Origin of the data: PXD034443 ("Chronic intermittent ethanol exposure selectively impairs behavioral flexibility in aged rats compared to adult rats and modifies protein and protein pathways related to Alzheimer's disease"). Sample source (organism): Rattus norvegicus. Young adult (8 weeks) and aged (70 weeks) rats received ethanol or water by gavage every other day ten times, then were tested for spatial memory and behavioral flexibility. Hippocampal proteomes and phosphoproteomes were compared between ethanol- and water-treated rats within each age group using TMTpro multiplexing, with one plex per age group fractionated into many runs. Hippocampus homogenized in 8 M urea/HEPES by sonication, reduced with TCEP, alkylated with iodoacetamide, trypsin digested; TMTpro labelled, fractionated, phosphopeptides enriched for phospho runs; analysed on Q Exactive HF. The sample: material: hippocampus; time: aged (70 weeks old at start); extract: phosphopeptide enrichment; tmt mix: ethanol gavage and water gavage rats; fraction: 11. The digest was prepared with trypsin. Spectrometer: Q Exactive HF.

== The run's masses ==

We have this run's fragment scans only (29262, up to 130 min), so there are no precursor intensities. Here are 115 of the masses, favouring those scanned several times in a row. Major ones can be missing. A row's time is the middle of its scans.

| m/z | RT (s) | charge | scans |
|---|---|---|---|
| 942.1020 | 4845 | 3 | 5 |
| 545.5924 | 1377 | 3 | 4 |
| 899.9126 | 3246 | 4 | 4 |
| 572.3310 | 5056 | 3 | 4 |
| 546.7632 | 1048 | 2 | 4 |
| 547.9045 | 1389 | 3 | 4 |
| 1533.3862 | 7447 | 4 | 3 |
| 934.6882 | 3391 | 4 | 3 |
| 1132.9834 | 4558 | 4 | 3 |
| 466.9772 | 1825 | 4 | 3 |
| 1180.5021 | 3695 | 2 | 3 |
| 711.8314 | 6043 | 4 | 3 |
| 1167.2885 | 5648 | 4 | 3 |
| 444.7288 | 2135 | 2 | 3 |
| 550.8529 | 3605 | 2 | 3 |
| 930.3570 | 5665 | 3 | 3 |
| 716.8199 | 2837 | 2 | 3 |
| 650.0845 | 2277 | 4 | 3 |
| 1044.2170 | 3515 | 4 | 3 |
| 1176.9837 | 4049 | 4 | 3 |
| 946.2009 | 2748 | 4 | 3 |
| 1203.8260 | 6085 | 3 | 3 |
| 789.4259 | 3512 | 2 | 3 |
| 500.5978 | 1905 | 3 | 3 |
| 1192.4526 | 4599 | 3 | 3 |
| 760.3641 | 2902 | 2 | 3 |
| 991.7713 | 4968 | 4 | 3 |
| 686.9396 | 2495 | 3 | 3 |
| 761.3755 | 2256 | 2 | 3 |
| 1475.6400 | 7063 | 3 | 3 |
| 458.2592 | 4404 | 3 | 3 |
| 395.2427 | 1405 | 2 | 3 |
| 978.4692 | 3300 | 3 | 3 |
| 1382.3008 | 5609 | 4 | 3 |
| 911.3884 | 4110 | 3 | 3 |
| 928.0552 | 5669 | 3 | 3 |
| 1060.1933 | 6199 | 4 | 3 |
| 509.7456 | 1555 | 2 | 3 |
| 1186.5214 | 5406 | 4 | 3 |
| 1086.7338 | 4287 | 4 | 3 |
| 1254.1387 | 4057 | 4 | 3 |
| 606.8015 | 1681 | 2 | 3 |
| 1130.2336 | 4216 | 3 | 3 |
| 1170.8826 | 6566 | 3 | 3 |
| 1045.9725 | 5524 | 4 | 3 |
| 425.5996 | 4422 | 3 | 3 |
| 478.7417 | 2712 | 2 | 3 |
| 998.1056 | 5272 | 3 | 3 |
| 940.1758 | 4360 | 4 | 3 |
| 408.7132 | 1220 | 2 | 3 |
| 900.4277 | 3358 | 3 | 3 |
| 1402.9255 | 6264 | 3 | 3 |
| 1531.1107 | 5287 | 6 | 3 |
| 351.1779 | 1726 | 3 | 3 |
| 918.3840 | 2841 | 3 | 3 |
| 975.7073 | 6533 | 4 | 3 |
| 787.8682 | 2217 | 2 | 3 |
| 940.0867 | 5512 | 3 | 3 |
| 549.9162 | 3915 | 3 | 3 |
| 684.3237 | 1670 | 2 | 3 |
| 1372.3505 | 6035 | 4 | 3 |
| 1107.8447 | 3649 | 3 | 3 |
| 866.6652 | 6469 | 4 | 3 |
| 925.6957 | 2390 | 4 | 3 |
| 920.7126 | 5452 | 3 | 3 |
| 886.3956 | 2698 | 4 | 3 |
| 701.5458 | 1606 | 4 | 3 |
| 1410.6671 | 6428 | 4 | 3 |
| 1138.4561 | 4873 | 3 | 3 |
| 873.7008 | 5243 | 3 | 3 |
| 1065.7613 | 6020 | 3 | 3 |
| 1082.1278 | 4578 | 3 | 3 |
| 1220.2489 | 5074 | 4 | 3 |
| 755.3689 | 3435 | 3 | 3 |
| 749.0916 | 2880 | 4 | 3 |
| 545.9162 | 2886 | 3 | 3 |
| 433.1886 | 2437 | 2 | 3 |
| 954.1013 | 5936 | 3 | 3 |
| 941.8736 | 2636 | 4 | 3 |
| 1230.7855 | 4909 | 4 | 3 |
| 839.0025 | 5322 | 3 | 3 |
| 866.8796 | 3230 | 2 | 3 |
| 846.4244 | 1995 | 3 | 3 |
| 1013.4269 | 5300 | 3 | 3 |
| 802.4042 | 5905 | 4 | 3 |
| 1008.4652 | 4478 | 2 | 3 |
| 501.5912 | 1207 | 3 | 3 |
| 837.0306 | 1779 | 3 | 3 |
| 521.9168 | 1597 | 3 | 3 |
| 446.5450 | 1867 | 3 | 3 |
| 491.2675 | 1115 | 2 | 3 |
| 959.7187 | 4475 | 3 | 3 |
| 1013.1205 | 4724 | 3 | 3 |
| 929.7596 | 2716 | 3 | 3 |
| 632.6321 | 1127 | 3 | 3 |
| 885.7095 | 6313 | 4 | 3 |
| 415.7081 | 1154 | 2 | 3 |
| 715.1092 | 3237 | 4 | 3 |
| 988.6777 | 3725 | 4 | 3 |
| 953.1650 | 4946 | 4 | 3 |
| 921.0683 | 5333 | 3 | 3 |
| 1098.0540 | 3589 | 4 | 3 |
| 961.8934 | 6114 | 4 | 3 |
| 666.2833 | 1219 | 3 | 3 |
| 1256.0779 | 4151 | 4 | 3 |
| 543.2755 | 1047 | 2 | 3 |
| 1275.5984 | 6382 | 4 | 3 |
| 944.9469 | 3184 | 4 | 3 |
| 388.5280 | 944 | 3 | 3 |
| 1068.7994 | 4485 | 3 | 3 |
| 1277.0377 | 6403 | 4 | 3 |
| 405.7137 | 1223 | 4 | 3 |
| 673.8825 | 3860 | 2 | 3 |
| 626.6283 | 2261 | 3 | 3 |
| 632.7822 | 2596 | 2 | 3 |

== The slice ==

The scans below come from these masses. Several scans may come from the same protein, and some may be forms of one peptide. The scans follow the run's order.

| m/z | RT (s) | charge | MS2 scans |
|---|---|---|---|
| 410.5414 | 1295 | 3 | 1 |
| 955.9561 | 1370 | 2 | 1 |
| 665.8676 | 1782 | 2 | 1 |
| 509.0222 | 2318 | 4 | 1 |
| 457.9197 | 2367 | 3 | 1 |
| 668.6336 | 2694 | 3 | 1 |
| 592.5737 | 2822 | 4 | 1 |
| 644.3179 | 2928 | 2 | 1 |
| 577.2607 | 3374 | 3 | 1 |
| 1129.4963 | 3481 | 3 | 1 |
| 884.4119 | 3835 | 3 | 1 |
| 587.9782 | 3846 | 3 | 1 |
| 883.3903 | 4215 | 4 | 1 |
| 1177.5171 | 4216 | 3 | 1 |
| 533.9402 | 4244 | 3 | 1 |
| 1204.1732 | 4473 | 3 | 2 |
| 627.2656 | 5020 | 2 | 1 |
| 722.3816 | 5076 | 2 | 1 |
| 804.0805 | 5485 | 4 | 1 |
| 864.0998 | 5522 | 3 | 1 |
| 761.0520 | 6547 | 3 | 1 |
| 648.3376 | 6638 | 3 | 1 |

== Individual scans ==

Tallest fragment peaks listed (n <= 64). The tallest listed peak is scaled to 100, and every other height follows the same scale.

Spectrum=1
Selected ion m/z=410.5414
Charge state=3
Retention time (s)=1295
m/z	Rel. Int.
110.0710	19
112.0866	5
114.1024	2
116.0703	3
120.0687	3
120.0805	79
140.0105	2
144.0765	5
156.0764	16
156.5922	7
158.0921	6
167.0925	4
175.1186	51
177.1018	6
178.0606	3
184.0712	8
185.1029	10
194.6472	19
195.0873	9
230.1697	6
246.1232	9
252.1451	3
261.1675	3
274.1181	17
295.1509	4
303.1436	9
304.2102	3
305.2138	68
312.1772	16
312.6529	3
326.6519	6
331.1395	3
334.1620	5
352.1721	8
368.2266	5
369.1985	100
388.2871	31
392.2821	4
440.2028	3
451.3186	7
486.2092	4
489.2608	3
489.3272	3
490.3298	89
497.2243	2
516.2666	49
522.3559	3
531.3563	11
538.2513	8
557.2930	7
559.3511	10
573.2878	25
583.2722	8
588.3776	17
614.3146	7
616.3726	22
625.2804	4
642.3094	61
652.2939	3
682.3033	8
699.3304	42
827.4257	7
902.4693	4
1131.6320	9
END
Fragment annotation: nothing assigned
Top hit: unassigned

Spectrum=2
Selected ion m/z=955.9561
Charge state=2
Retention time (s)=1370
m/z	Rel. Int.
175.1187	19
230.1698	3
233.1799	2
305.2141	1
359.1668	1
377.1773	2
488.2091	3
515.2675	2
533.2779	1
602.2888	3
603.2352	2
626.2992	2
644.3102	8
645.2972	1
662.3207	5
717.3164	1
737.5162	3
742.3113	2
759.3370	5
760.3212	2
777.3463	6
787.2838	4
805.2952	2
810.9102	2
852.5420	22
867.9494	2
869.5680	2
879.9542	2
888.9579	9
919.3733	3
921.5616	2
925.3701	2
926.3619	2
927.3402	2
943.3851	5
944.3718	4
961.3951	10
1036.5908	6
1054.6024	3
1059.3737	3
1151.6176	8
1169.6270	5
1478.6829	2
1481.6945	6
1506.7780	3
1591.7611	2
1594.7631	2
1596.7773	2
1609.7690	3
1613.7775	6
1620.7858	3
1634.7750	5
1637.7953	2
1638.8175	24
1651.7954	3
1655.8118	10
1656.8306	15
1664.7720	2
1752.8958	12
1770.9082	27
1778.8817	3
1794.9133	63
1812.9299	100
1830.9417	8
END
Fragment annotation:
* 175.12 = y1
* 377.18 = y3
* 533.28 = y4
* 662.32 = y5
* 777.35 = y6
* 1059.37 = y8
* 737.52 = b1
* 852.54 = b2
* 359.17 = y3-H2O
* 515.27 = y4-H2O
* 644.31 = y5-H2O
* 645.30 = y5-NH3
* 759.34 = y6-H2O
* 760.32 = y6-NH3
* 961.40 = y8-H3PO4
* 921.56 = b3-H3PO4
* 1036.59 = b4-H3PO4
* 1151.62 = b5-H3PO4
* 1638.82 = b9-H3PO4
* 488.21 = int. DERS
* 305.21 = intact tag
Top hit: [+304.2071]-K[+304.2071]DS[+79.9663]DDERSDR
Match confidence: 0.99
Alternatives: nothing close

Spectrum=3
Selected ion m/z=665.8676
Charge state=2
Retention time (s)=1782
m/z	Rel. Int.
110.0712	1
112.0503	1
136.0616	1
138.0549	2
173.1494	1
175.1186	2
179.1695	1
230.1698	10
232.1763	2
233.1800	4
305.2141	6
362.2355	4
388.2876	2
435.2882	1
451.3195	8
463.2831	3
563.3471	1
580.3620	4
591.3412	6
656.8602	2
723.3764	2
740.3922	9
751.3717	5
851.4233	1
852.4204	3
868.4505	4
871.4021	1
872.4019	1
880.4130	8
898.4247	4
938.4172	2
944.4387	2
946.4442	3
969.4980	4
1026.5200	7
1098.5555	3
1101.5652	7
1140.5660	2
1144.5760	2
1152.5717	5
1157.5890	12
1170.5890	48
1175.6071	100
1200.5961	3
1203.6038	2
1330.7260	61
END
Fragment annotation: nothing assigned
Top hit: none found

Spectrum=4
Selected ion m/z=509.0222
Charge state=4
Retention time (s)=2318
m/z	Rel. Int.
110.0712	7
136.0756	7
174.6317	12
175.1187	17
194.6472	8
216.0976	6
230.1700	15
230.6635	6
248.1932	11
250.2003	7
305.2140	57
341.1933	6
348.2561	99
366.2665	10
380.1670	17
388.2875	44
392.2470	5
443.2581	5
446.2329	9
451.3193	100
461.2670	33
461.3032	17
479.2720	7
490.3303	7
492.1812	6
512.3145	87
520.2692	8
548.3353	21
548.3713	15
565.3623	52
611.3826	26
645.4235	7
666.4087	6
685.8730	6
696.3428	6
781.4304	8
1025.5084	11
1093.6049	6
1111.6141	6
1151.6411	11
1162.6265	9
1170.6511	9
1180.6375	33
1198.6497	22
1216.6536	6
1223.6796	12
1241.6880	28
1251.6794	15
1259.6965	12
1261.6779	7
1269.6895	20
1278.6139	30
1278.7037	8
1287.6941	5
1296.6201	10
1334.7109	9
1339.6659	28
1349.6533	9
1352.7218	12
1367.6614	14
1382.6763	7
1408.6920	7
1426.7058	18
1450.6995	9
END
Fragment annotation:
* 451.32 = y1
* 565.36 = y2
* 666.41 = y3
* 1278.70 = y9
* 392.25 = b1
* 1025.51 = b6
* 1296.62 = b9
* 1367.66 = b10
* 548.34 = y2-NH3
* 1261.68 = y9-NH3
* 461.27 = b2-H3PO4
* 1111.61 = b8-H3PO4
* 1198.65 = b9-H3PO4
* 1278.61 = b9-H2O
* 1269.69 = b10-H3PO4
* 1349.65 = b10-H2O
* 1450.70 = b11-H2O
* 685.87 = b11-H3PO4++
* 1339.67 = a10
* 341.19 = int. RPS
* 305.21 = intact tag
Top hit: [+304.2071]-SS[+79.9663]PVNRPSSATNK[+304.2071]
Match confidence: 0.95
Alternatives: nothing close

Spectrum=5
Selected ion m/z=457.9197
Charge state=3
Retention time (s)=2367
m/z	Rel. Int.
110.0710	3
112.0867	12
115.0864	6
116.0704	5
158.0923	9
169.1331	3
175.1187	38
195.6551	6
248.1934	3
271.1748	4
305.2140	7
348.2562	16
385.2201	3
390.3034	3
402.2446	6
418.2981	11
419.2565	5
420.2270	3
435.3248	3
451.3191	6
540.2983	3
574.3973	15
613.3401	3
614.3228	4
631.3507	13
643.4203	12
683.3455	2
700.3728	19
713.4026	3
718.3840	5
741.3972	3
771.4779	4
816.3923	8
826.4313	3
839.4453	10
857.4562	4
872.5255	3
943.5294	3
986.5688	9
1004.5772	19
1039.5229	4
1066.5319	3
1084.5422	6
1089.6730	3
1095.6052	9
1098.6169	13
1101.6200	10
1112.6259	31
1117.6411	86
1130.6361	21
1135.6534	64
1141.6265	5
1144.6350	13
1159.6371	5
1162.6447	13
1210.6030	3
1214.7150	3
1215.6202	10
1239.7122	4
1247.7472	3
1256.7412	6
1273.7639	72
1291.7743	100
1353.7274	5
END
Fragment annotation:
* 175.12 = y1
* 402.24 = y3
* 631.35 = y5
* 418.30 = b1
* 574.40 = b2
* 741.40 = b3
* 1084.54 = b6
* 158.09 = y1-NH3
* 271.17 = y2-NH3
* 385.22 = y3-NH3
* 613.34 = y5-H2O
* 614.32 = y5-NH3
* 700.37 = y6-H3PO4
* 643.42 = b3-H3PO4
* 771.48 = b4-H3PO4
* 872.53 = b5-H3PO4
* 986.57 = b6-H3PO4
* 1066.53 = b6-H2O
* 390.30 = a1
* 713.40 = a3
* 112.09 = imm(R-NH3)
* 305.21 = intact tag
Top hit: [+304.2071]-IRS[+79.9663]QTNLR
Match confidence: 0.99
Alternatives: nothing close

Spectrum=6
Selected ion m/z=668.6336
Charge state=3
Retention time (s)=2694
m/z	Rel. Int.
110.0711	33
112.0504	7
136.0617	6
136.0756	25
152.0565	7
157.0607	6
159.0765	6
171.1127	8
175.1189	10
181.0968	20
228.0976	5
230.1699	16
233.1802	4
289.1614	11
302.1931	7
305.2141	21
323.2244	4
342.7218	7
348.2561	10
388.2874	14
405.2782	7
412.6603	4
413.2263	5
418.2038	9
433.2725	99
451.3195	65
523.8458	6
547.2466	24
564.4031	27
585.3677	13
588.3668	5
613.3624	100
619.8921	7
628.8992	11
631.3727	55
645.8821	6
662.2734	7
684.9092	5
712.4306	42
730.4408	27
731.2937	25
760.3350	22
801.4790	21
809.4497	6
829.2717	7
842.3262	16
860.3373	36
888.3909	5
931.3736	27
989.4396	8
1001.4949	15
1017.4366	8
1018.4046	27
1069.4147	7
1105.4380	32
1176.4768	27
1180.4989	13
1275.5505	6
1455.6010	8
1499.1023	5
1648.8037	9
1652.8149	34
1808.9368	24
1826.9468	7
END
Fragment annotation:
* 175.12 = y1
* 289.16 = y2
* 418.20 = y3
* 547.25 = y4
* 662.27 = y5
* 829.27 = y6
* 433.27 = b1
* 631.37 = b3
* 730.44 = b4
* 801.48 = b5
* 731.29 = y6-H3PO4
* 860.34 = y7-H3PO4
* 931.37 = y8-H3PO4
* 1018.40 = y9-H3PO4
* 1105.44 = y10-H3PO4
* 1176.48 = y11-H3PO4
* 1275.55 = y12-H3PO4
* 613.36 = b3-H2O
* 712.43 = b4-H2O
* 405.28 = a1
* 159.08 = int. AS
* 171.11 = int. VA
* 305.21 = intact tag
Top hit: [+304.2071]-QPTVASSAES[+79.9663]DEENR
Match confidence: 0.99
Alternatives: nothing close

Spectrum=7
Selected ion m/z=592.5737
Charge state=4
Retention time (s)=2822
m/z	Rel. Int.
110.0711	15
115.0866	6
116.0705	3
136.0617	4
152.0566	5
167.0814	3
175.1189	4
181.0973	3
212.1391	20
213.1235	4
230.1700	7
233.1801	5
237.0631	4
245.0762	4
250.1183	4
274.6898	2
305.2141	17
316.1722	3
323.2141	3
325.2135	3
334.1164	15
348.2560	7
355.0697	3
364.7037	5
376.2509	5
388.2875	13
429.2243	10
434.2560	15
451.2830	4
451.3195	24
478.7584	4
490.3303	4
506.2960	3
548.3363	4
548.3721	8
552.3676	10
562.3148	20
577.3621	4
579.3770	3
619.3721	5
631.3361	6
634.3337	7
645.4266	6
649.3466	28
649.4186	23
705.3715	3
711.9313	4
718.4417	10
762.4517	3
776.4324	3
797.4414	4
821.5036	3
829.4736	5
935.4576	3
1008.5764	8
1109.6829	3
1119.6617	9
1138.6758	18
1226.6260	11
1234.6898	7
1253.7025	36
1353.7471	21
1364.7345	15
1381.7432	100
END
Fragment annotation:
* 451.32 = y1
* 552.37 = y2
* 649.42 = y3
* 325.21 = y3++
* 434.26 = b1
* 562.31 = b2
* 649.35 = b3
* 776.43 = b9++
* 718.44 = y4-H3PO4
* 711.93 = y8-H3PO4++
* 762.45 = y9-H3PO4++
* 631.34 = b3-H2O
* 577.36 = int. SGK[+304.2071]
* 305.21 = intact tag
Top hit: [+304.2071]-EQSPTSGK[+304.2071]QS[+79.9663]PTK[+304.2071]
Match confidence: 0.98
Alternatives: nothing close

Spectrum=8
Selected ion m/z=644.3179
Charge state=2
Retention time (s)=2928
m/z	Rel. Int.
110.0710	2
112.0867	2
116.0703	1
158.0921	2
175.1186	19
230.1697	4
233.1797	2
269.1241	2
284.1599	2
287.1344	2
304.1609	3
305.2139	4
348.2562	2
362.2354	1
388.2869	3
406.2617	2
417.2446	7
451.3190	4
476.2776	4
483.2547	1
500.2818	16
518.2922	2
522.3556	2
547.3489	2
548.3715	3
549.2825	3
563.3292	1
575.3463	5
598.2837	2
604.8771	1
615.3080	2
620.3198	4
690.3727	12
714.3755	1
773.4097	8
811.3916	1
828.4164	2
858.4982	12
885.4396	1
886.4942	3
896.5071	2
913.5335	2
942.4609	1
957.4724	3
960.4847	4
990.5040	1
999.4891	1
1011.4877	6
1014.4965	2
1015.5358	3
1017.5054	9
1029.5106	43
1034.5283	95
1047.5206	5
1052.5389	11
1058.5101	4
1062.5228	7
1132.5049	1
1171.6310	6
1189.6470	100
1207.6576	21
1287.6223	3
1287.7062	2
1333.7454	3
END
Fragment annotation:
* 175.12 = y1
* 304.16 = y2
* 417.24 = y3
* 362.24 = b1
* 476.28 = b2
* 575.35 = b3
* 690.37 = b4
* 158.09 = y1-NH3
* 287.13 = y2-NH3
* 500.28 = y4-H3PO4
* 615.31 = y5-H3PO4
* 714.38 = y6-H3PO4
* 828.42 = y7-H3PO4
* 773.41 = b5-H3PO4
* 886.49 = b6-H3PO4
* 1015.54 = b7-H3PO4
* 547.35 = a3
* 1287.62 = precursor
* 112.09 = imm(R-NH3)
* 305.21 = intact tag
Top hit: [+304.2071]-GNVDT[+79.9663]LER
Match confidence: 0.99
Alternatives: nothing close

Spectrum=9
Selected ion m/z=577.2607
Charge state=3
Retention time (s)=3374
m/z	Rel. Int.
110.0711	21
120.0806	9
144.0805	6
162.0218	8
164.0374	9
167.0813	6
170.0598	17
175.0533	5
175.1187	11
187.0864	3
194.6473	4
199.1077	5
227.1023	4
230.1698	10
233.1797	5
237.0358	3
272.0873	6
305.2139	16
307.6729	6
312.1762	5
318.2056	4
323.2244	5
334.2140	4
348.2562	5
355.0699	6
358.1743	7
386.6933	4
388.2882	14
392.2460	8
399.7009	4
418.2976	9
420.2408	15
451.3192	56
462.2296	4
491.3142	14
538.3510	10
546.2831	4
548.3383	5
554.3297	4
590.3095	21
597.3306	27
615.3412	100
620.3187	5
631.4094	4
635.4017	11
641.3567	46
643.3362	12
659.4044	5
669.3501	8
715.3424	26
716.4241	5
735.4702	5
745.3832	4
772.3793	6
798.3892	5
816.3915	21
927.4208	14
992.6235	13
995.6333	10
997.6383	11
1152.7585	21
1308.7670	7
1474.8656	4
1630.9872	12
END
Fragment annotation:
* 175.12 = y1
* 620.32 = y5
* 392.25 = b1
* 548.34 = b2
* 715.34 = b3
* 358.17 = b3++
* 305.21 = intact tag
Top hit: [+304.2071]-SRS[+79.9663]S[+79.9663]DIVSC[+57.0215]VR
Match confidence: 0.85
Alternatives: nothing close

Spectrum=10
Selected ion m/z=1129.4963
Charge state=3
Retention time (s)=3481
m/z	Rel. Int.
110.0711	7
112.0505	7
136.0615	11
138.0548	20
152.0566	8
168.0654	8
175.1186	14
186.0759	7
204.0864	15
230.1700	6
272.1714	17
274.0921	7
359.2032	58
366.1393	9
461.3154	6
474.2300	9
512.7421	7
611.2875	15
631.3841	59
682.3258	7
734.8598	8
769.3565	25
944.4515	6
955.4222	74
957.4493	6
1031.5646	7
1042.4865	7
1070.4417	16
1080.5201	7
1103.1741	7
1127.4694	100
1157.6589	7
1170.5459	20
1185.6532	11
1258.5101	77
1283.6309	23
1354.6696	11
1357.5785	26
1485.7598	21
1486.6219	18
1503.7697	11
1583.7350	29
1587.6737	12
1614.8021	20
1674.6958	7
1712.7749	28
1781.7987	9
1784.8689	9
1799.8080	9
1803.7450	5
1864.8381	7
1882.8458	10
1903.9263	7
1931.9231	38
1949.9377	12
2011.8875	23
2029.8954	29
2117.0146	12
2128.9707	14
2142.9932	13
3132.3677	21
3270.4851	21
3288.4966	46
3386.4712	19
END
Fragment annotation:
* 175.12 = y1
* 272.17 = y2
* 359.20 = y3
* 474.23 = y4
* 611.29 = y5
* 682.33 = y6
* 769.36 = y7
* 955.42 = y9
* 1070.44 = y10
* 1127.47 = y11
* 1258.51 = y12
* 1357.58 = y13
* 1486.62 = y14
* 1587.67 = y15
* 1674.70 = y16
* 1803.75 = y17
* 461.32 = b1
* 1042.49 = b6
* 1170.55 = b8
* 1283.63 = b9
* 1354.67 = b10
* 734.86 = b11++
* 1583.74 = b12
* 1712.77 = b13
* 1799.81 = b14
* 2029.90 = b16
* 2128.97 = b17
* 631.38 = b3-H3PO4
* 512.74 = b6-H2O++
* 1185.65 = b9-H3PO4
* 1485.76 = b12-H3PO4
* 1614.80 = b13-H3PO4
* 1781.80 = b14-H2O
* 1882.85 = b15-H2O
* 1931.92 = b16-H3PO4
* 2011.89 = b16-H2O
* 3386.47 = precursor
* 110.07 = imm(H)
Top hit: [+304.2071]-RTS[+79.9663]PSEGALANDESTEVMGDGESAHDSPR
Match confidence: 0.85
Alternatives: [+304.2071]-RT[+79.9663]SPSEGALANDESTEVMGDGESAHDSPR (0.05)
The peaks do not settle the modification site.

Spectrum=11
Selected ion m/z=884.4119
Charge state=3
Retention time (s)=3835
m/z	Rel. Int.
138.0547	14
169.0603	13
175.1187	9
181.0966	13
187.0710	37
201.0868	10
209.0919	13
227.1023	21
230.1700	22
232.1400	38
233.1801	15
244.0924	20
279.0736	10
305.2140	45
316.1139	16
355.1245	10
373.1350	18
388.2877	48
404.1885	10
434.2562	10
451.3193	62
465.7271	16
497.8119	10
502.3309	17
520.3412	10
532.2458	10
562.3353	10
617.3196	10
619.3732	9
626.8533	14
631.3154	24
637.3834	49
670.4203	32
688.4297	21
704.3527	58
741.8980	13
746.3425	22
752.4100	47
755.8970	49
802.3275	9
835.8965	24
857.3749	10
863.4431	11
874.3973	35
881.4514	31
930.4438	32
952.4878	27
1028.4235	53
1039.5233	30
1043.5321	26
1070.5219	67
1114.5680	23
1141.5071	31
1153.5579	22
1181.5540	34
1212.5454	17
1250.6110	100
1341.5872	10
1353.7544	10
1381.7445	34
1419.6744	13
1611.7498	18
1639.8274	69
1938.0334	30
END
Fragment annotation:
* 175.12 = y1
* 232.14 = y2
* 404.19 = y4
* 532.25 = y5
* 631.32 = y6
* 746.34 = y7
* 874.40 = y8
* 1070.52 = y10
* 187.07 = b2
* 316.11 = b3
* 373.14 = b4
* 857.37 = y8-NH3
* 1153.56 = y11-H3PO4
* 1250.61 = y12-H3PO4
* 1938.03 = y16-H3PO4
* 169.06 = b2-H2O
* 355.12 = b4-H2O
* 244.09 = int. GEG
* 688.43 = int. PASK[+304.2071]
* 305.21 = intact tag
Top hit: [+42.0106]-SGEGENPASK[+304.2071]PT[+79.9663]PVQDVQGDGR
Match confidence: 0.95
Alternatives: nothing close

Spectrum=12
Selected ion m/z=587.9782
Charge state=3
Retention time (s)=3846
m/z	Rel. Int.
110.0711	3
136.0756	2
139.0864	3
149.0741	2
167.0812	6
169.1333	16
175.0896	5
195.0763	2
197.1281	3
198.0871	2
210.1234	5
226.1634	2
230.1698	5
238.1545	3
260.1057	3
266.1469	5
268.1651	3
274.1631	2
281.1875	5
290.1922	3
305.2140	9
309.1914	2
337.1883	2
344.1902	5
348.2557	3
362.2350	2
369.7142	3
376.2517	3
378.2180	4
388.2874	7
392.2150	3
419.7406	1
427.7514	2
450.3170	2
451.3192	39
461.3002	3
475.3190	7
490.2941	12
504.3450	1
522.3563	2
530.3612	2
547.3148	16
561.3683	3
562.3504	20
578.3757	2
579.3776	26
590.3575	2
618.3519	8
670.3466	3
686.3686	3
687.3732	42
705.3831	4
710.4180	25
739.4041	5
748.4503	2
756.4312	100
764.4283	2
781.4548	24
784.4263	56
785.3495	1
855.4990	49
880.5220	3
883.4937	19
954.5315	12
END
Fragment annotation:
* 451.32 = y1
* 226.16 = y1++
* 579.38 = y2
* 290.19 = y2++
* 710.42 = y3
* 781.45 = y4
* 880.52 = y5
* 362.24 = b1
* 490.29 = b2
* 547.31 = b3
* 618.35 = b4
* 785.35 = b5
* 561.37 = y2-H2O
* 562.35 = y2-NH3
* 764.43 = y4-NH3
* 687.37 = b5-H3PO4
* 784.43 = b6-H3PO4
* 883.49 = b7-H3PO4
* 954.53 = b8-H3PO4
* 590.36 = a4
* 169.13 = int. PV-CO
* 197.13 = int. PV
* 260.11 = int. MQ
* 268.17 = int. PVA
* 305.21 = intact tag
Top hit: [+304.2071]-GQGAS[+79.9663]PVAMQK[+304.2071]
Match confidence: 0.99
Alternatives: nothing close

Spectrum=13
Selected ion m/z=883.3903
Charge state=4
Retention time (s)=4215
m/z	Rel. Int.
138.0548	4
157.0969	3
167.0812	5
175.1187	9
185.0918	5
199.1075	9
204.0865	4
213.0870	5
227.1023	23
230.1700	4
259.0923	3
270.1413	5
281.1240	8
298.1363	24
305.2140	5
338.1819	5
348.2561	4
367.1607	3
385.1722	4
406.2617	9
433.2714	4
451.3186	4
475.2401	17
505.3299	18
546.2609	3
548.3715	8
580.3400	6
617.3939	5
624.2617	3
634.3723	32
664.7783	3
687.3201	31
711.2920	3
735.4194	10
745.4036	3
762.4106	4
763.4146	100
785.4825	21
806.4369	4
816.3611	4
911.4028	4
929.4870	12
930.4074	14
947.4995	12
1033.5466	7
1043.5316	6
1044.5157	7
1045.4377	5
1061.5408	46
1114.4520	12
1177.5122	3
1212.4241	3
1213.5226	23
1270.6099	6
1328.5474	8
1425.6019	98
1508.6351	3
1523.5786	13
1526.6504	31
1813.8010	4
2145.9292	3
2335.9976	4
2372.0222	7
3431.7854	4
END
Fragment annotation:
* 175.12 = y1
* 338.18 = y2
* 475.24 = y3
* 687.32 = y5
* 816.36 = y6
* 930.41 = y7
* 1045.44 = y8
* 1212.42 = y9
* 1523.58 = y12
* 406.26 = b1
* 505.33 = b2
* 634.37 = b3
* 763.41 = b4
* 947.50 = b6
* 1061.54 = b7
* 1114.45 = y9-H3PO4
* 1213.52 = y10-H3PO4
* 1328.55 = y11-H3PO4
* 664.78 = y11-H3PO4++
* 1425.60 = y12-H3PO4
* 1526.65 = y13-H3PO4
* 1813.80 = y16-H3PO4
* 2145.93 = y20-H3PO4
* 2372.02 = y22-H3PO4
* 745.40 = b4-H2O
* 929.49 = b6-H2O
* 1043.53 = b7-H2O
* 1044.52 = b7-NH3
* 1270.61 = b9-NH3
* 735.42 = a4
* 1033.55 = a7
* 1177.51 = precursor+++
* 157.10 = int. PS-CO
* 167.08 = int. PS-H2O
* 185.09 = int. PS
* 199.11 = int. TP
* 213.09 = int. PD
* 227.10 = int. EP
* 259.09 = int. EE
* 385.17 = int. PEAS
* 305.21 = intact tag
Top hit: [+304.2071]-TVEEPSNPEASSSTSVTPDVS[+79.9663]DNEPDHYR
Match confidence: 0.99
Alternatives: nothing close

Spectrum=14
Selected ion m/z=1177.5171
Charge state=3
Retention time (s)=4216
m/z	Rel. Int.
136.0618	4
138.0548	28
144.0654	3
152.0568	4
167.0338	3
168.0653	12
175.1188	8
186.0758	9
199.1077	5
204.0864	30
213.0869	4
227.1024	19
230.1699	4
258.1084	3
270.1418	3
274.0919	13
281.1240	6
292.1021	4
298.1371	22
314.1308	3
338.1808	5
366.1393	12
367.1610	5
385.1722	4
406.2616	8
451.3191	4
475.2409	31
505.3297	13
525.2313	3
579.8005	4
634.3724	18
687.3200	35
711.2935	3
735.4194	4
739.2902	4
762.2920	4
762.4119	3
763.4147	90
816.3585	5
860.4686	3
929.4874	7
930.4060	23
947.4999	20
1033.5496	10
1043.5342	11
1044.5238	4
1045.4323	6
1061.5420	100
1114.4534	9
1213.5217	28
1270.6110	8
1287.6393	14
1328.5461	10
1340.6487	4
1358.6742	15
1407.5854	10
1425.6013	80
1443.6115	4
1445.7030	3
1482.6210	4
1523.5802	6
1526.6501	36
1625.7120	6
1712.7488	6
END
Same neutral mass as scan 13, in a different charge state and at about the same time. Recurring here: that scan's y1, y2, y3, y5, y6, y7, y8 and y12.
Fragment annotation:
* 175.12 = y1
* 338.18 = y2
* 475.24 = y3
* 687.32 = y5
* 816.36 = y6
* 930.41 = y7
* 1045.43 = y8
* 1523.58 = y12
* 762.29 = y12++
* 406.26 = b1
* 505.33 = b2
* 634.37 = b3
* 763.41 = b4
* 860.47 = b5
* 947.50 = b6
* 1061.54 = b7
* 1287.64 = b9
* 1358.67 = b10
* 1445.70 = b11
* 1114.45 = y9-H3PO4
* 1213.52 = y10-H3PO4
* 1328.55 = y11-H3PO4
* 1425.60 = y12-H3PO4
* 1526.65 = y13-H3PO4
* 1625.71 = y14-H3PO4
* 1712.75 = y15-H3PO4
* 929.49 = b6-H2O
* 1043.53 = b7-H2O
* 1044.52 = b7-NH3
* 1270.61 = b9-NH3
* 735.42 = a4
* 1033.55 = a7
* 199.11 = int. TP
* 213.09 = int. PD
* 227.10 = int. EP
* 298.14 = int. PEA
* 385.17 = int. PEAS
* 525.23 = int. PSNPE
Top hit: [+304.2071]-TVEEPSNPEASSSTSVTPDVS[+79.9663]DNEPDHYR
Match confidence: 0.99
Alternatives: nothing close

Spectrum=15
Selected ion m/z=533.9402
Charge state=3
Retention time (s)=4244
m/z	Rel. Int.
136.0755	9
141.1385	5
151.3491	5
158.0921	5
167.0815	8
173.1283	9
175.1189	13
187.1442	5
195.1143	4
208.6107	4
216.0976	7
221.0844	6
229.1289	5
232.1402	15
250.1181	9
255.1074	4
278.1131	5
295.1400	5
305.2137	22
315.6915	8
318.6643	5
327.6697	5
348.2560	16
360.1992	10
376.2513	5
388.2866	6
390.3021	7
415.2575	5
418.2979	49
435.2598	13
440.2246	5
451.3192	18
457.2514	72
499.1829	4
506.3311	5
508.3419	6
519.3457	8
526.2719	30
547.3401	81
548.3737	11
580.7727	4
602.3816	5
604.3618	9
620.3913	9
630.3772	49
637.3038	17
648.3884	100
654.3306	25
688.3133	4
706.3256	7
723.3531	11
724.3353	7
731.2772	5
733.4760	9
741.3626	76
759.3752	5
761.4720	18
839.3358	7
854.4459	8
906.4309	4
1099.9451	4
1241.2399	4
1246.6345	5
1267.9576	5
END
Fragment annotation:
* 175.12 = y1
* 232.14 = y2
* 360.20 = y3
* 457.25 = y4
* 229.13 = y4++
* 839.34 = y7
* 418.30 = b1
* 547.34 = b2
* 648.39 = b3
* 761.47 = b4
* 158.09 = y1-NH3
* 440.22 = y4-NH3
* 526.27 = y5-H3PO4
* 654.33 = y6-H3PO4
* 327.67 = y6-H3PO4++
* 741.36 = y7-H3PO4
* 854.45 = y8-H3PO4
* 630.38 = b3-H2O
* 390.30 = a1
* 519.35 = a2
* 620.39 = a3
* 733.48 = a4
* 216.10 = int. SQ
* 305.21 = intact tag
Top hit: [+304.2071]-LETLSQS[+79.9663]PQGR
Match confidence: 0.99
Alternatives: nothing close

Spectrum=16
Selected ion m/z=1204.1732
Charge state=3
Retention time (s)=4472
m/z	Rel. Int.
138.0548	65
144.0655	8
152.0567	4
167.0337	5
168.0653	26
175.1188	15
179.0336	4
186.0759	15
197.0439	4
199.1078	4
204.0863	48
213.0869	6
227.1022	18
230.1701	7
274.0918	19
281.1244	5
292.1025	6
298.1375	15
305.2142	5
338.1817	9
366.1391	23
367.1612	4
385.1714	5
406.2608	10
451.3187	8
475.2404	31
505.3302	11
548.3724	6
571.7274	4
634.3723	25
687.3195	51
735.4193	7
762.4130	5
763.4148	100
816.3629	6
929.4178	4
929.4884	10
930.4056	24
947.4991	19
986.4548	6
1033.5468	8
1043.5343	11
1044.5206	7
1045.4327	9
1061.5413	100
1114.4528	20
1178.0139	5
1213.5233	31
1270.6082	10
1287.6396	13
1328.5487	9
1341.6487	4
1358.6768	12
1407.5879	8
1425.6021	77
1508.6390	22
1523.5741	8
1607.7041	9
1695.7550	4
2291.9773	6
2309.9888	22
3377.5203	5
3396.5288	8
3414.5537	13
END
Fragment annotation:
* 175.12 = y1
* 338.18 = y2
* 475.24 = y3
* 687.32 = y5
* 816.36 = y6
* 930.41 = y7
* 1045.43 = y8
* 1523.57 = y12
* 406.26 = b1
* 505.33 = b2
* 634.37 = b3
* 763.41 = b4
* 947.50 = b6
* 1061.54 = b7
* 1287.64 = b9
* 1358.68 = b10
* 1114.45 = y9-H3PO4
* 1213.52 = y10-H3PO4
* 1328.55 = y11-H3PO4
* 1425.60 = y12-H3PO4
* 929.49 = b6-H2O
* 1043.53 = b7-H2O
* 1044.52 = b7-NH3
* 1270.61 = b9-NH3
* 1341.65 = b10-NH3
* 735.42 = a4
* 1033.55 = a7
* 199.11 = int. EP-CO
* 213.09 = int. PD
* 227.10 = int. EP
* 298.14 = int. PEA
* 385.17 = int. PEAS
* 305.21 = intact tag
Top hit: [+304.2071]-TVEEPSNPEASSSTSVT[+79.9663]PDVS[+79.9663]DNEPDHYR
Match confidence: 0.40
Alternatives: [+304.2071]-TVEEPSNPEASSSTS[+79.9663]VTPDVS[+79.9663]DNEPDHYR (0.15); [+304.2071]-TVEEPSNPEASS[+79.9663]STSVTPDVS[+79.9663]DNEPDHYR (0.15); [+304.2071]-TVEEPSNPEASSS[+79.9663]TSVTPDVS[+79.9663]DNEPDHYR (0.10)
The peaks do not settle the modification site.

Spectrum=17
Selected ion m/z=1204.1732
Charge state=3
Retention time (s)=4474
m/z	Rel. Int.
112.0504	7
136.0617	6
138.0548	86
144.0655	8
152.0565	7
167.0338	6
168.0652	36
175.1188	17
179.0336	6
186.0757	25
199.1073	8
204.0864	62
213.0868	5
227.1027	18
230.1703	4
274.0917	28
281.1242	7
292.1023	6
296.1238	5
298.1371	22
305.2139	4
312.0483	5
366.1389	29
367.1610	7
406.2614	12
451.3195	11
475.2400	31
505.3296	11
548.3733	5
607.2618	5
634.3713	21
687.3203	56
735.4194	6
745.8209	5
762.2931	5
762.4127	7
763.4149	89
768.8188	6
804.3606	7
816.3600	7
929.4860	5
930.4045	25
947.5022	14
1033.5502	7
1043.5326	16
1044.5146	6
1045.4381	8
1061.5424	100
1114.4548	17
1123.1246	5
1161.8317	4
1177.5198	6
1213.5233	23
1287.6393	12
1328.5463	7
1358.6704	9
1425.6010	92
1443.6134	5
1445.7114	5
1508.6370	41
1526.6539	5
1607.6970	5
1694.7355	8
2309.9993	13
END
Fragment annotation:
* 175.12 = y1
* 475.24 = y3
* 687.32 = y5
* 816.36 = y6
* 930.40 = y7
* 1045.44 = y8
* 762.29 = y12++
* 406.26 = b1
* 505.33 = b2
* 634.37 = b3
* 763.41 = b4
* 947.50 = b6
* 1061.54 = b7
* 1287.64 = b9
* 1358.67 = b10
* 1445.71 = b11
* 1114.45 = y9-H3PO4
* 1213.52 = y10-H3PO4
* 607.26 = y10-H3PO4++
* 1328.55 = y11-H3PO4
* 1425.60 = y12-H3PO4
* 1526.65 = y13-H3PO4
* 929.49 = b6-H2O
* 1043.53 = b7-H2O
* 1044.51 = b7-NH3
* 735.42 = a4
* 1033.55 = a7
* 199.11 = int. TP
* 213.09 = int. PD
* 227.10 = int. EP
* 298.14 = int. PEA
* 305.21 = intact tag
Top hit: [+304.2071]-TVEEPSNPEASSSTS[+79.9663]VTPDVS[+79.9663]DNEPDHYR
Match confidence: 0.25
Alternatives: [+304.2071]-TVEEPSNPEASSS[+79.9663]TSVTPDVS[+79.9663]DNEPDHYR (0.25); [+304.2071]-TVEEPSNPEASS[+79.9663]STSVTPDVS[+79.9663]DNEPDHYR (0.25); [+304.2071]-TVEEPSNPEASSST[+79.9663]SVTPDVS[+79.9663]DNEPDHYR (0.10)
The peaks do not settle the modification site.

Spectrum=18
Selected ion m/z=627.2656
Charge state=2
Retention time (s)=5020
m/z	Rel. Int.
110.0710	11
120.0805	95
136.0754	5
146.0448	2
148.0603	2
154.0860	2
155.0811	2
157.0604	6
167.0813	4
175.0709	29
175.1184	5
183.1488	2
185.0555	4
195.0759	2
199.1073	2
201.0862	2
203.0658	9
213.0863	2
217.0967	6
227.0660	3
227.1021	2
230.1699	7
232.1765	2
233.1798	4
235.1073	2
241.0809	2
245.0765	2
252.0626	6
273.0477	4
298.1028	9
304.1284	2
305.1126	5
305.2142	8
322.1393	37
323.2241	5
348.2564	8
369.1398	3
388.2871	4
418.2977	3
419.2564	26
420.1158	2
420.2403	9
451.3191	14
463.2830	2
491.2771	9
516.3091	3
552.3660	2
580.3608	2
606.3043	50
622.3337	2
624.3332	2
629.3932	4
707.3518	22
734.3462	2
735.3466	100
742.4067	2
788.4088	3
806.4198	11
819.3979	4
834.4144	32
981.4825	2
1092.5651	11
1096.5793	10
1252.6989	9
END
Fragment annotation:
* 273.05 = y2
* 420.12 = y3
* 420.24 = b1
* 491.28 = b2
* 606.30 = b3
* 735.35 = b4
* 834.41 = b5
* 981.48 = b6
* 175.07 = y2-H3PO4
* 322.14 = y3-H3PO4
* 463.28 = a2
* 707.35 = a4
* 806.42 = a5
* 227.07 = int. DE-H2O
* 245.08 = int. DE
* 120.08 = imm(F)
* 305.21 = intact tag
Top hit: [+304.2071]-DADEVFS[+79.9663]S
Match confidence: 0.85
Alternatives: [+304.2071]-DADEVFSS[+79.9663] (0.10)
The peaks do not settle the modification site.

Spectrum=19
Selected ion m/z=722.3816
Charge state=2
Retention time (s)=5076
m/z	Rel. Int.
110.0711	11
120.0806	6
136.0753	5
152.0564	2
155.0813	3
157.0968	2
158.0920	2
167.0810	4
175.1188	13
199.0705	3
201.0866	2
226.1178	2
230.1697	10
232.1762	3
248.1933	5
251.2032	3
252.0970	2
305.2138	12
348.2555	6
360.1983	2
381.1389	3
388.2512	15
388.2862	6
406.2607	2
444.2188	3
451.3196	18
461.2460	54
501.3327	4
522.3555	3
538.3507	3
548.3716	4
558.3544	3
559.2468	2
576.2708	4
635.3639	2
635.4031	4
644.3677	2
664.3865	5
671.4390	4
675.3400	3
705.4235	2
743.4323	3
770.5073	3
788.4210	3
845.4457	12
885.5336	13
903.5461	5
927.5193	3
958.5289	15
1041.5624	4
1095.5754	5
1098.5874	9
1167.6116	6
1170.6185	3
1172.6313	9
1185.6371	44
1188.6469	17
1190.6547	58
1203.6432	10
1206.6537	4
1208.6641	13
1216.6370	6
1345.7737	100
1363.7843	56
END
Fragment annotation:
* 175.12 = y1
* 360.20 = y3
* 461.25 = y4
* 576.27 = y5
* 675.34 = y6
* 788.42 = y7
* 845.45 = y8
* 958.53 = y9
* 158.09 = y1-NH3
* 444.22 = y4-NH3
* 559.25 = y5-NH3
* 501.33 = b2-H3PO4
* 558.35 = b3-H3PO4
* 671.44 = b4-H3PO4
* 770.51 = b5-H3PO4
* 885.53 = b6-H3PO4
* 305.21 = intact tag
Top hit: [+304.2071]-T[+79.9663]LGLVDTGQR
Match confidence: 0.99
Alternatives: nothing close

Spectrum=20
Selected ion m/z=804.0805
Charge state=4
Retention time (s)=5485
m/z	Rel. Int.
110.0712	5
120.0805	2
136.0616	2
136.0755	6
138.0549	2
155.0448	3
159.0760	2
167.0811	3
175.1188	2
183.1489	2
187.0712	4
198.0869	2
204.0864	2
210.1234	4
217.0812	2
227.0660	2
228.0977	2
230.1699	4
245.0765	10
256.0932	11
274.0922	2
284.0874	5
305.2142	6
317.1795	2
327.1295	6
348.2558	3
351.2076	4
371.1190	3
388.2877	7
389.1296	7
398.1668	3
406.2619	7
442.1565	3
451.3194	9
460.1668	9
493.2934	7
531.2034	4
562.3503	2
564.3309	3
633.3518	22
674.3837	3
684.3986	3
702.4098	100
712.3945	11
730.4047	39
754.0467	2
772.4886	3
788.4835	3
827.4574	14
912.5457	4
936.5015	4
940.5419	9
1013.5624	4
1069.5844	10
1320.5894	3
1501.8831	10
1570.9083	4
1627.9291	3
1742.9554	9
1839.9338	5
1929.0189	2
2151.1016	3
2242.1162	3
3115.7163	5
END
Fragment annotation: nothing assigned
Top hit: no peptide assigned

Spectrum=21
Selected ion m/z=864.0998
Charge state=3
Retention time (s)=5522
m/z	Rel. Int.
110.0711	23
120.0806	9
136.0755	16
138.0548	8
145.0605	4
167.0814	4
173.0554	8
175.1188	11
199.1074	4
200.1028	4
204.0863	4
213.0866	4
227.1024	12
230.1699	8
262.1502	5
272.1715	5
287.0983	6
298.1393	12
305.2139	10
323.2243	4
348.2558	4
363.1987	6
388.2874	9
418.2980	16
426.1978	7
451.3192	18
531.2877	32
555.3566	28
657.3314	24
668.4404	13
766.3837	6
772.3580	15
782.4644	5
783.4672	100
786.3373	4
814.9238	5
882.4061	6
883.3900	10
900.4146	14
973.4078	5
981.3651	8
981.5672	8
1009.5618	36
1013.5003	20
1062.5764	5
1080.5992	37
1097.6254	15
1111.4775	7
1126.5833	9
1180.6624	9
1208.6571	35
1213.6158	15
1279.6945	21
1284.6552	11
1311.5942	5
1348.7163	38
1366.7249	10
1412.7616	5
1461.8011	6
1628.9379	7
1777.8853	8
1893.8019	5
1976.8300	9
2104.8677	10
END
Fragment annotation:
* 175.12 = y1
* 262.15 = y2
* 363.20 = y3
* 531.29 = y5
* 1111.48 = y10
* 1311.59 = y12
* 418.30 = b1
* 555.36 = b2
* 668.44 = b3
* 783.47 = b4
* 1009.56 = b6
* 1080.60 = b7
* 1208.66 = b8
* 1279.69 = b9
* 1366.72 = b10
* 657.33 = y7-H3PO4
* 772.36 = y8-H3PO4
* 900.41 = y9-H3PO4
* 981.37 = y9-NH3
* 1013.50 = y10-H3PO4
* 1126.58 = y11-H3PO4
* 1213.62 = y12-H3PO4
* 1284.66 = y13-H3PO4
* 1348.72 = b10-H2O
* 1461.80 = b11-H2O
* 981.57 = a6
* 1180.66 = a8
* 145.06 = int. DG-CO
* 173.06 = int. DG
* 199.11 = int. PE-CO
* 200.10 = int. AQ
* 213.09 = int. DP
* 227.10 = int. PE
* 298.14 = int. PEA
* 426.20 = int. PEAQ
* 110.07 = imm(H)
* 305.21 = intact tag
Top hit: [+304.2071]-IHIDPEAQASLLQDGS[+79.9663]PATSR
Match confidence: 0.99
Alternatives: nothing close

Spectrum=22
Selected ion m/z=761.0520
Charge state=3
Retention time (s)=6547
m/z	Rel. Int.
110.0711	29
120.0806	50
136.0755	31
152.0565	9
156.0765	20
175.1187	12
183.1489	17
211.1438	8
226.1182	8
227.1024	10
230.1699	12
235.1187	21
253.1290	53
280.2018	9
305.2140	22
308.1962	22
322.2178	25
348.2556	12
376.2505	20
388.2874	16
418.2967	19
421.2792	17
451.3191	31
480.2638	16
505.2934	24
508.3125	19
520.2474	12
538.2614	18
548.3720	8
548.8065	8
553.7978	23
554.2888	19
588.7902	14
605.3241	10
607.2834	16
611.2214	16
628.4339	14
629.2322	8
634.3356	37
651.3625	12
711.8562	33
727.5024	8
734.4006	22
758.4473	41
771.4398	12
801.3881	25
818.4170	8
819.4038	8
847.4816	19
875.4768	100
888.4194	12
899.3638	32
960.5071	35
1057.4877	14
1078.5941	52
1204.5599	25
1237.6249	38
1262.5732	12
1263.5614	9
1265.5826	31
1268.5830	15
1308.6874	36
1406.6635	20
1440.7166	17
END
Fragment annotation:
* 156.08 = y1
* 253.13 = y2
* 538.26 = y5
* 899.36 = y8
* 1406.66 = y13
* 376.25 = b1
* 505.29 = b2
* 634.34 = b3
* 875.48 = b5
* 235.12 = y2-H2O
* 520.25 = y5-H2O
* 607.28 = y6-H3PO4
* 801.39 = y8-H3PO4
* 888.42 = y9-H3PO4
* 1308.69 = y13-H3PO4
* 348.26 = a1
* 847.48 = a5
* 308.20 = int. LPP
* 421.28 = int. LPPL
* 508.31 = int. PPLLS
* 110.07 = imm(H)
* 305.21 = intact tag
Top hit: [+304.2071]-AEEQLPPLLSPPS[+79.9663]PSTPH
Match confidence: 0.85
Alternatives: [+304.2071]-AEEQLPPLLSPPSPST[+79.9663]PH (0.05)
The peaks do not settle the modification site.

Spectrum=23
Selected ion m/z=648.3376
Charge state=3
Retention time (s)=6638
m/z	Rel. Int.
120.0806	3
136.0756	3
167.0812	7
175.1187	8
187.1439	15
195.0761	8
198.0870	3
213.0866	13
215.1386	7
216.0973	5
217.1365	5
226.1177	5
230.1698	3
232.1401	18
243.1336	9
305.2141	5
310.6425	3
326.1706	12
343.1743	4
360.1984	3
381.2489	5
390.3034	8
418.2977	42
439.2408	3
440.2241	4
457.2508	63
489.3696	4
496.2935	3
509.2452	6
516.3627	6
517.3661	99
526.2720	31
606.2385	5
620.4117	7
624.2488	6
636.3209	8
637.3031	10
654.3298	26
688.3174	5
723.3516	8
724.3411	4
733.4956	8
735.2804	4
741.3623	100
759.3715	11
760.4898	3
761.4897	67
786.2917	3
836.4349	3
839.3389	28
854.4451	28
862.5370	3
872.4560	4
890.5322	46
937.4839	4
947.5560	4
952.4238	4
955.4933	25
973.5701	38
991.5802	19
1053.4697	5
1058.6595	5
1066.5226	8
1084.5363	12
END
Compared with scan 15, the neutral mass is about 343.19 Da heavier. The peaks in common include that scan's b1, y1, y2, y3, y4 and y7. Shifted by that mass: that scan's b2 to 890.53 (b5 here), b3 to 991.58 (b6 here).
Fragment annotation:
* 175.12 = y1
* 232.14 = y2
* 360.20 = y3
* 457.25 = y4
* 624.25 = y5
* 839.34 = y7
* 952.42 = y8
* 1053.47 = y9
* 418.30 = b1
* 517.37 = b2
* 761.49 = b4
* 890.53 = b5
* 991.58 = b6
* 343.17 = y3-NH3
* 439.24 = y4-H2O
* 440.22 = y4-NH3
* 526.27 = y5-H3PO4
* 606.24 = y5-H2O
* 654.33 = y6-H3PO4
* 735.28 = y6-NH3
* 741.36 = y7-H3PO4
* 854.45 = y8-H3PO4
* 955.49 = y9-H3PO4
* 1084.54 = y10-H3PO4
* 973.57 = b6-H2O
* 390.30 = a1
* 489.37 = a2
* 620.41 = a3
* 733.50 = a4
* 862.54 = a5
* 187.14 = int. TL-CO
* 198.09 = int. SQ-H2O
* 215.14 = int. TL
* 216.10 = int. SQ
* 226.12 = int. PQ
* 243.13 = int. LE
* 305.21 = intact tag
Top hit: [+304.2071]-LVMLETLSQS[+79.9663]PQGR
Match confidence: 0.99
Alternatives: nothing close

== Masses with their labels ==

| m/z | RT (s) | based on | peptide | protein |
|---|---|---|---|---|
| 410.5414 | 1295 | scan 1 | not assigned | - |
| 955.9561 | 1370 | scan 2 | [+304.2071]-K[+304.2071]DS[+79.9663]DDERSDR | Gapvd1 |
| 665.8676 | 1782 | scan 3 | not assigned | - |
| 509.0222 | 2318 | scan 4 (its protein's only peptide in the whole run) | [+304.2071]-SS[+79.9663]PVNRPSSATNK[+304.2071] | Ep400 (rests on one peptide) |
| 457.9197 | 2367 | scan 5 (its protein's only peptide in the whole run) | [+304.2071]-IRS[+79.9663]QTNLR | Mark4 (rests on one peptide) |
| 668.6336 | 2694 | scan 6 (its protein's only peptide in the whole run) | [+304.2071]-QPTVASSAES[+79.9663]DEENR | Satb1 (rests on one peptide) |
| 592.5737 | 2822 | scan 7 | [+304.2071]-EQSPTSGK[+304.2071]QS[+79.9663]PTK[+304.2071] | Nos1 |
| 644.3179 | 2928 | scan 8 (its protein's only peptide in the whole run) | [+304.2071]-GNVDT[+79.9663]LER | Kcnma1 (or a close relative) (rests on one peptide) |
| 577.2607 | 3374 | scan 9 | [+304.2071]-SRS[+79.9663]S[+79.9663]DIVSC[+57.0215]VR | Gapvd1 |
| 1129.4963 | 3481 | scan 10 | [+304.2071]-RTS[+79.9663]PSEGALANDESTEVMGDGESAHDSPR (site uncertain) | Gapvd1 |
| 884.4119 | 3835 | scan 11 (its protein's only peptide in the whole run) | [+42.0106]-SGEGENPASK[+304.2071]PT[+79.9663]PVQDVQGDGR | Pafah1b3 (rests on one peptide) |
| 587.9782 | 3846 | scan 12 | [+304.2071]-GQGAS[+79.9663]PVAMQK[+304.2071] | Vcl |
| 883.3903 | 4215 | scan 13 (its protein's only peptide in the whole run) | [+304.2071]-TVEEPSNPEASSSTSVTPDVS[+79.9663]DNEPDHYR | Pten (rests on one peptide) |
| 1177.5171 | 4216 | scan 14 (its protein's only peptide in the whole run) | [+304.2071]-TVEEPSNPEASSSTSVTPDVS[+79.9663]DNEPDHYR | Pten (rests on one peptide) |
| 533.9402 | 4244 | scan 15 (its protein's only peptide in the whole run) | [+304.2071]-LETLSQS[+79.9663]PQGR | Pcbp1 (rests on one peptide) |
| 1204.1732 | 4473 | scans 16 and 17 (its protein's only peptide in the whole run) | [+304.2071]-TVEEPSNPEASSSTSVT[+79.9663]PDVS[+79.9663]DNEPDHYR (only a guess) | Pten, if the peptide is right (rests on one peptide) |
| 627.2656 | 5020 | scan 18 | [+304.2071]-DADEVFS[+79.9663]S (site uncertain) | Nos1 |
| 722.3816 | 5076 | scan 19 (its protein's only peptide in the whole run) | [+304.2071]-T[+79.9663]LGLVDTGQR | Cybrd1 (rests on one peptide) |
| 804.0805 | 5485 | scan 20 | not assigned | - |
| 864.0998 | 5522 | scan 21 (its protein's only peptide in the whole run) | [+304.2071]-IHIDPEAQASLLQDGS[+79.9663]PATSR | Pdlim4 (rests on one peptide) |
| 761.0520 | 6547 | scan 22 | [+304.2071]-AEEQLPPLLSPPS[+79.9663]PSTPH (site uncertain) | Mprip |
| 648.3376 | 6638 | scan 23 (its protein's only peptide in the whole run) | [+304.2071]-LVMLETLSQS[+79.9663]PQGR | Pcbp1 (rests on one peptide) |

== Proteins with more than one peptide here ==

- Scans 2, 9 and 10: 3 peptides of GTPase activating protein and VPS9 domains 1 (Gapvd1, A0A8I5Y674). These scans cover residues 927-937, 989-998 and 1040-1068 of its 1457 residues.
- Scans 7 and 18: 2 peptides of Nitric oxide synthase 1 (Nos1, P29476). These scans cover residues 278-290 and 1422-1429 of its 1429 residues.
- Scans 15 and 23: 2 peptides of Poly(rC) binding protein 1 (Pcbp1, A0A8I6AH91). These scans cover residues 164-177 of its 356 residues.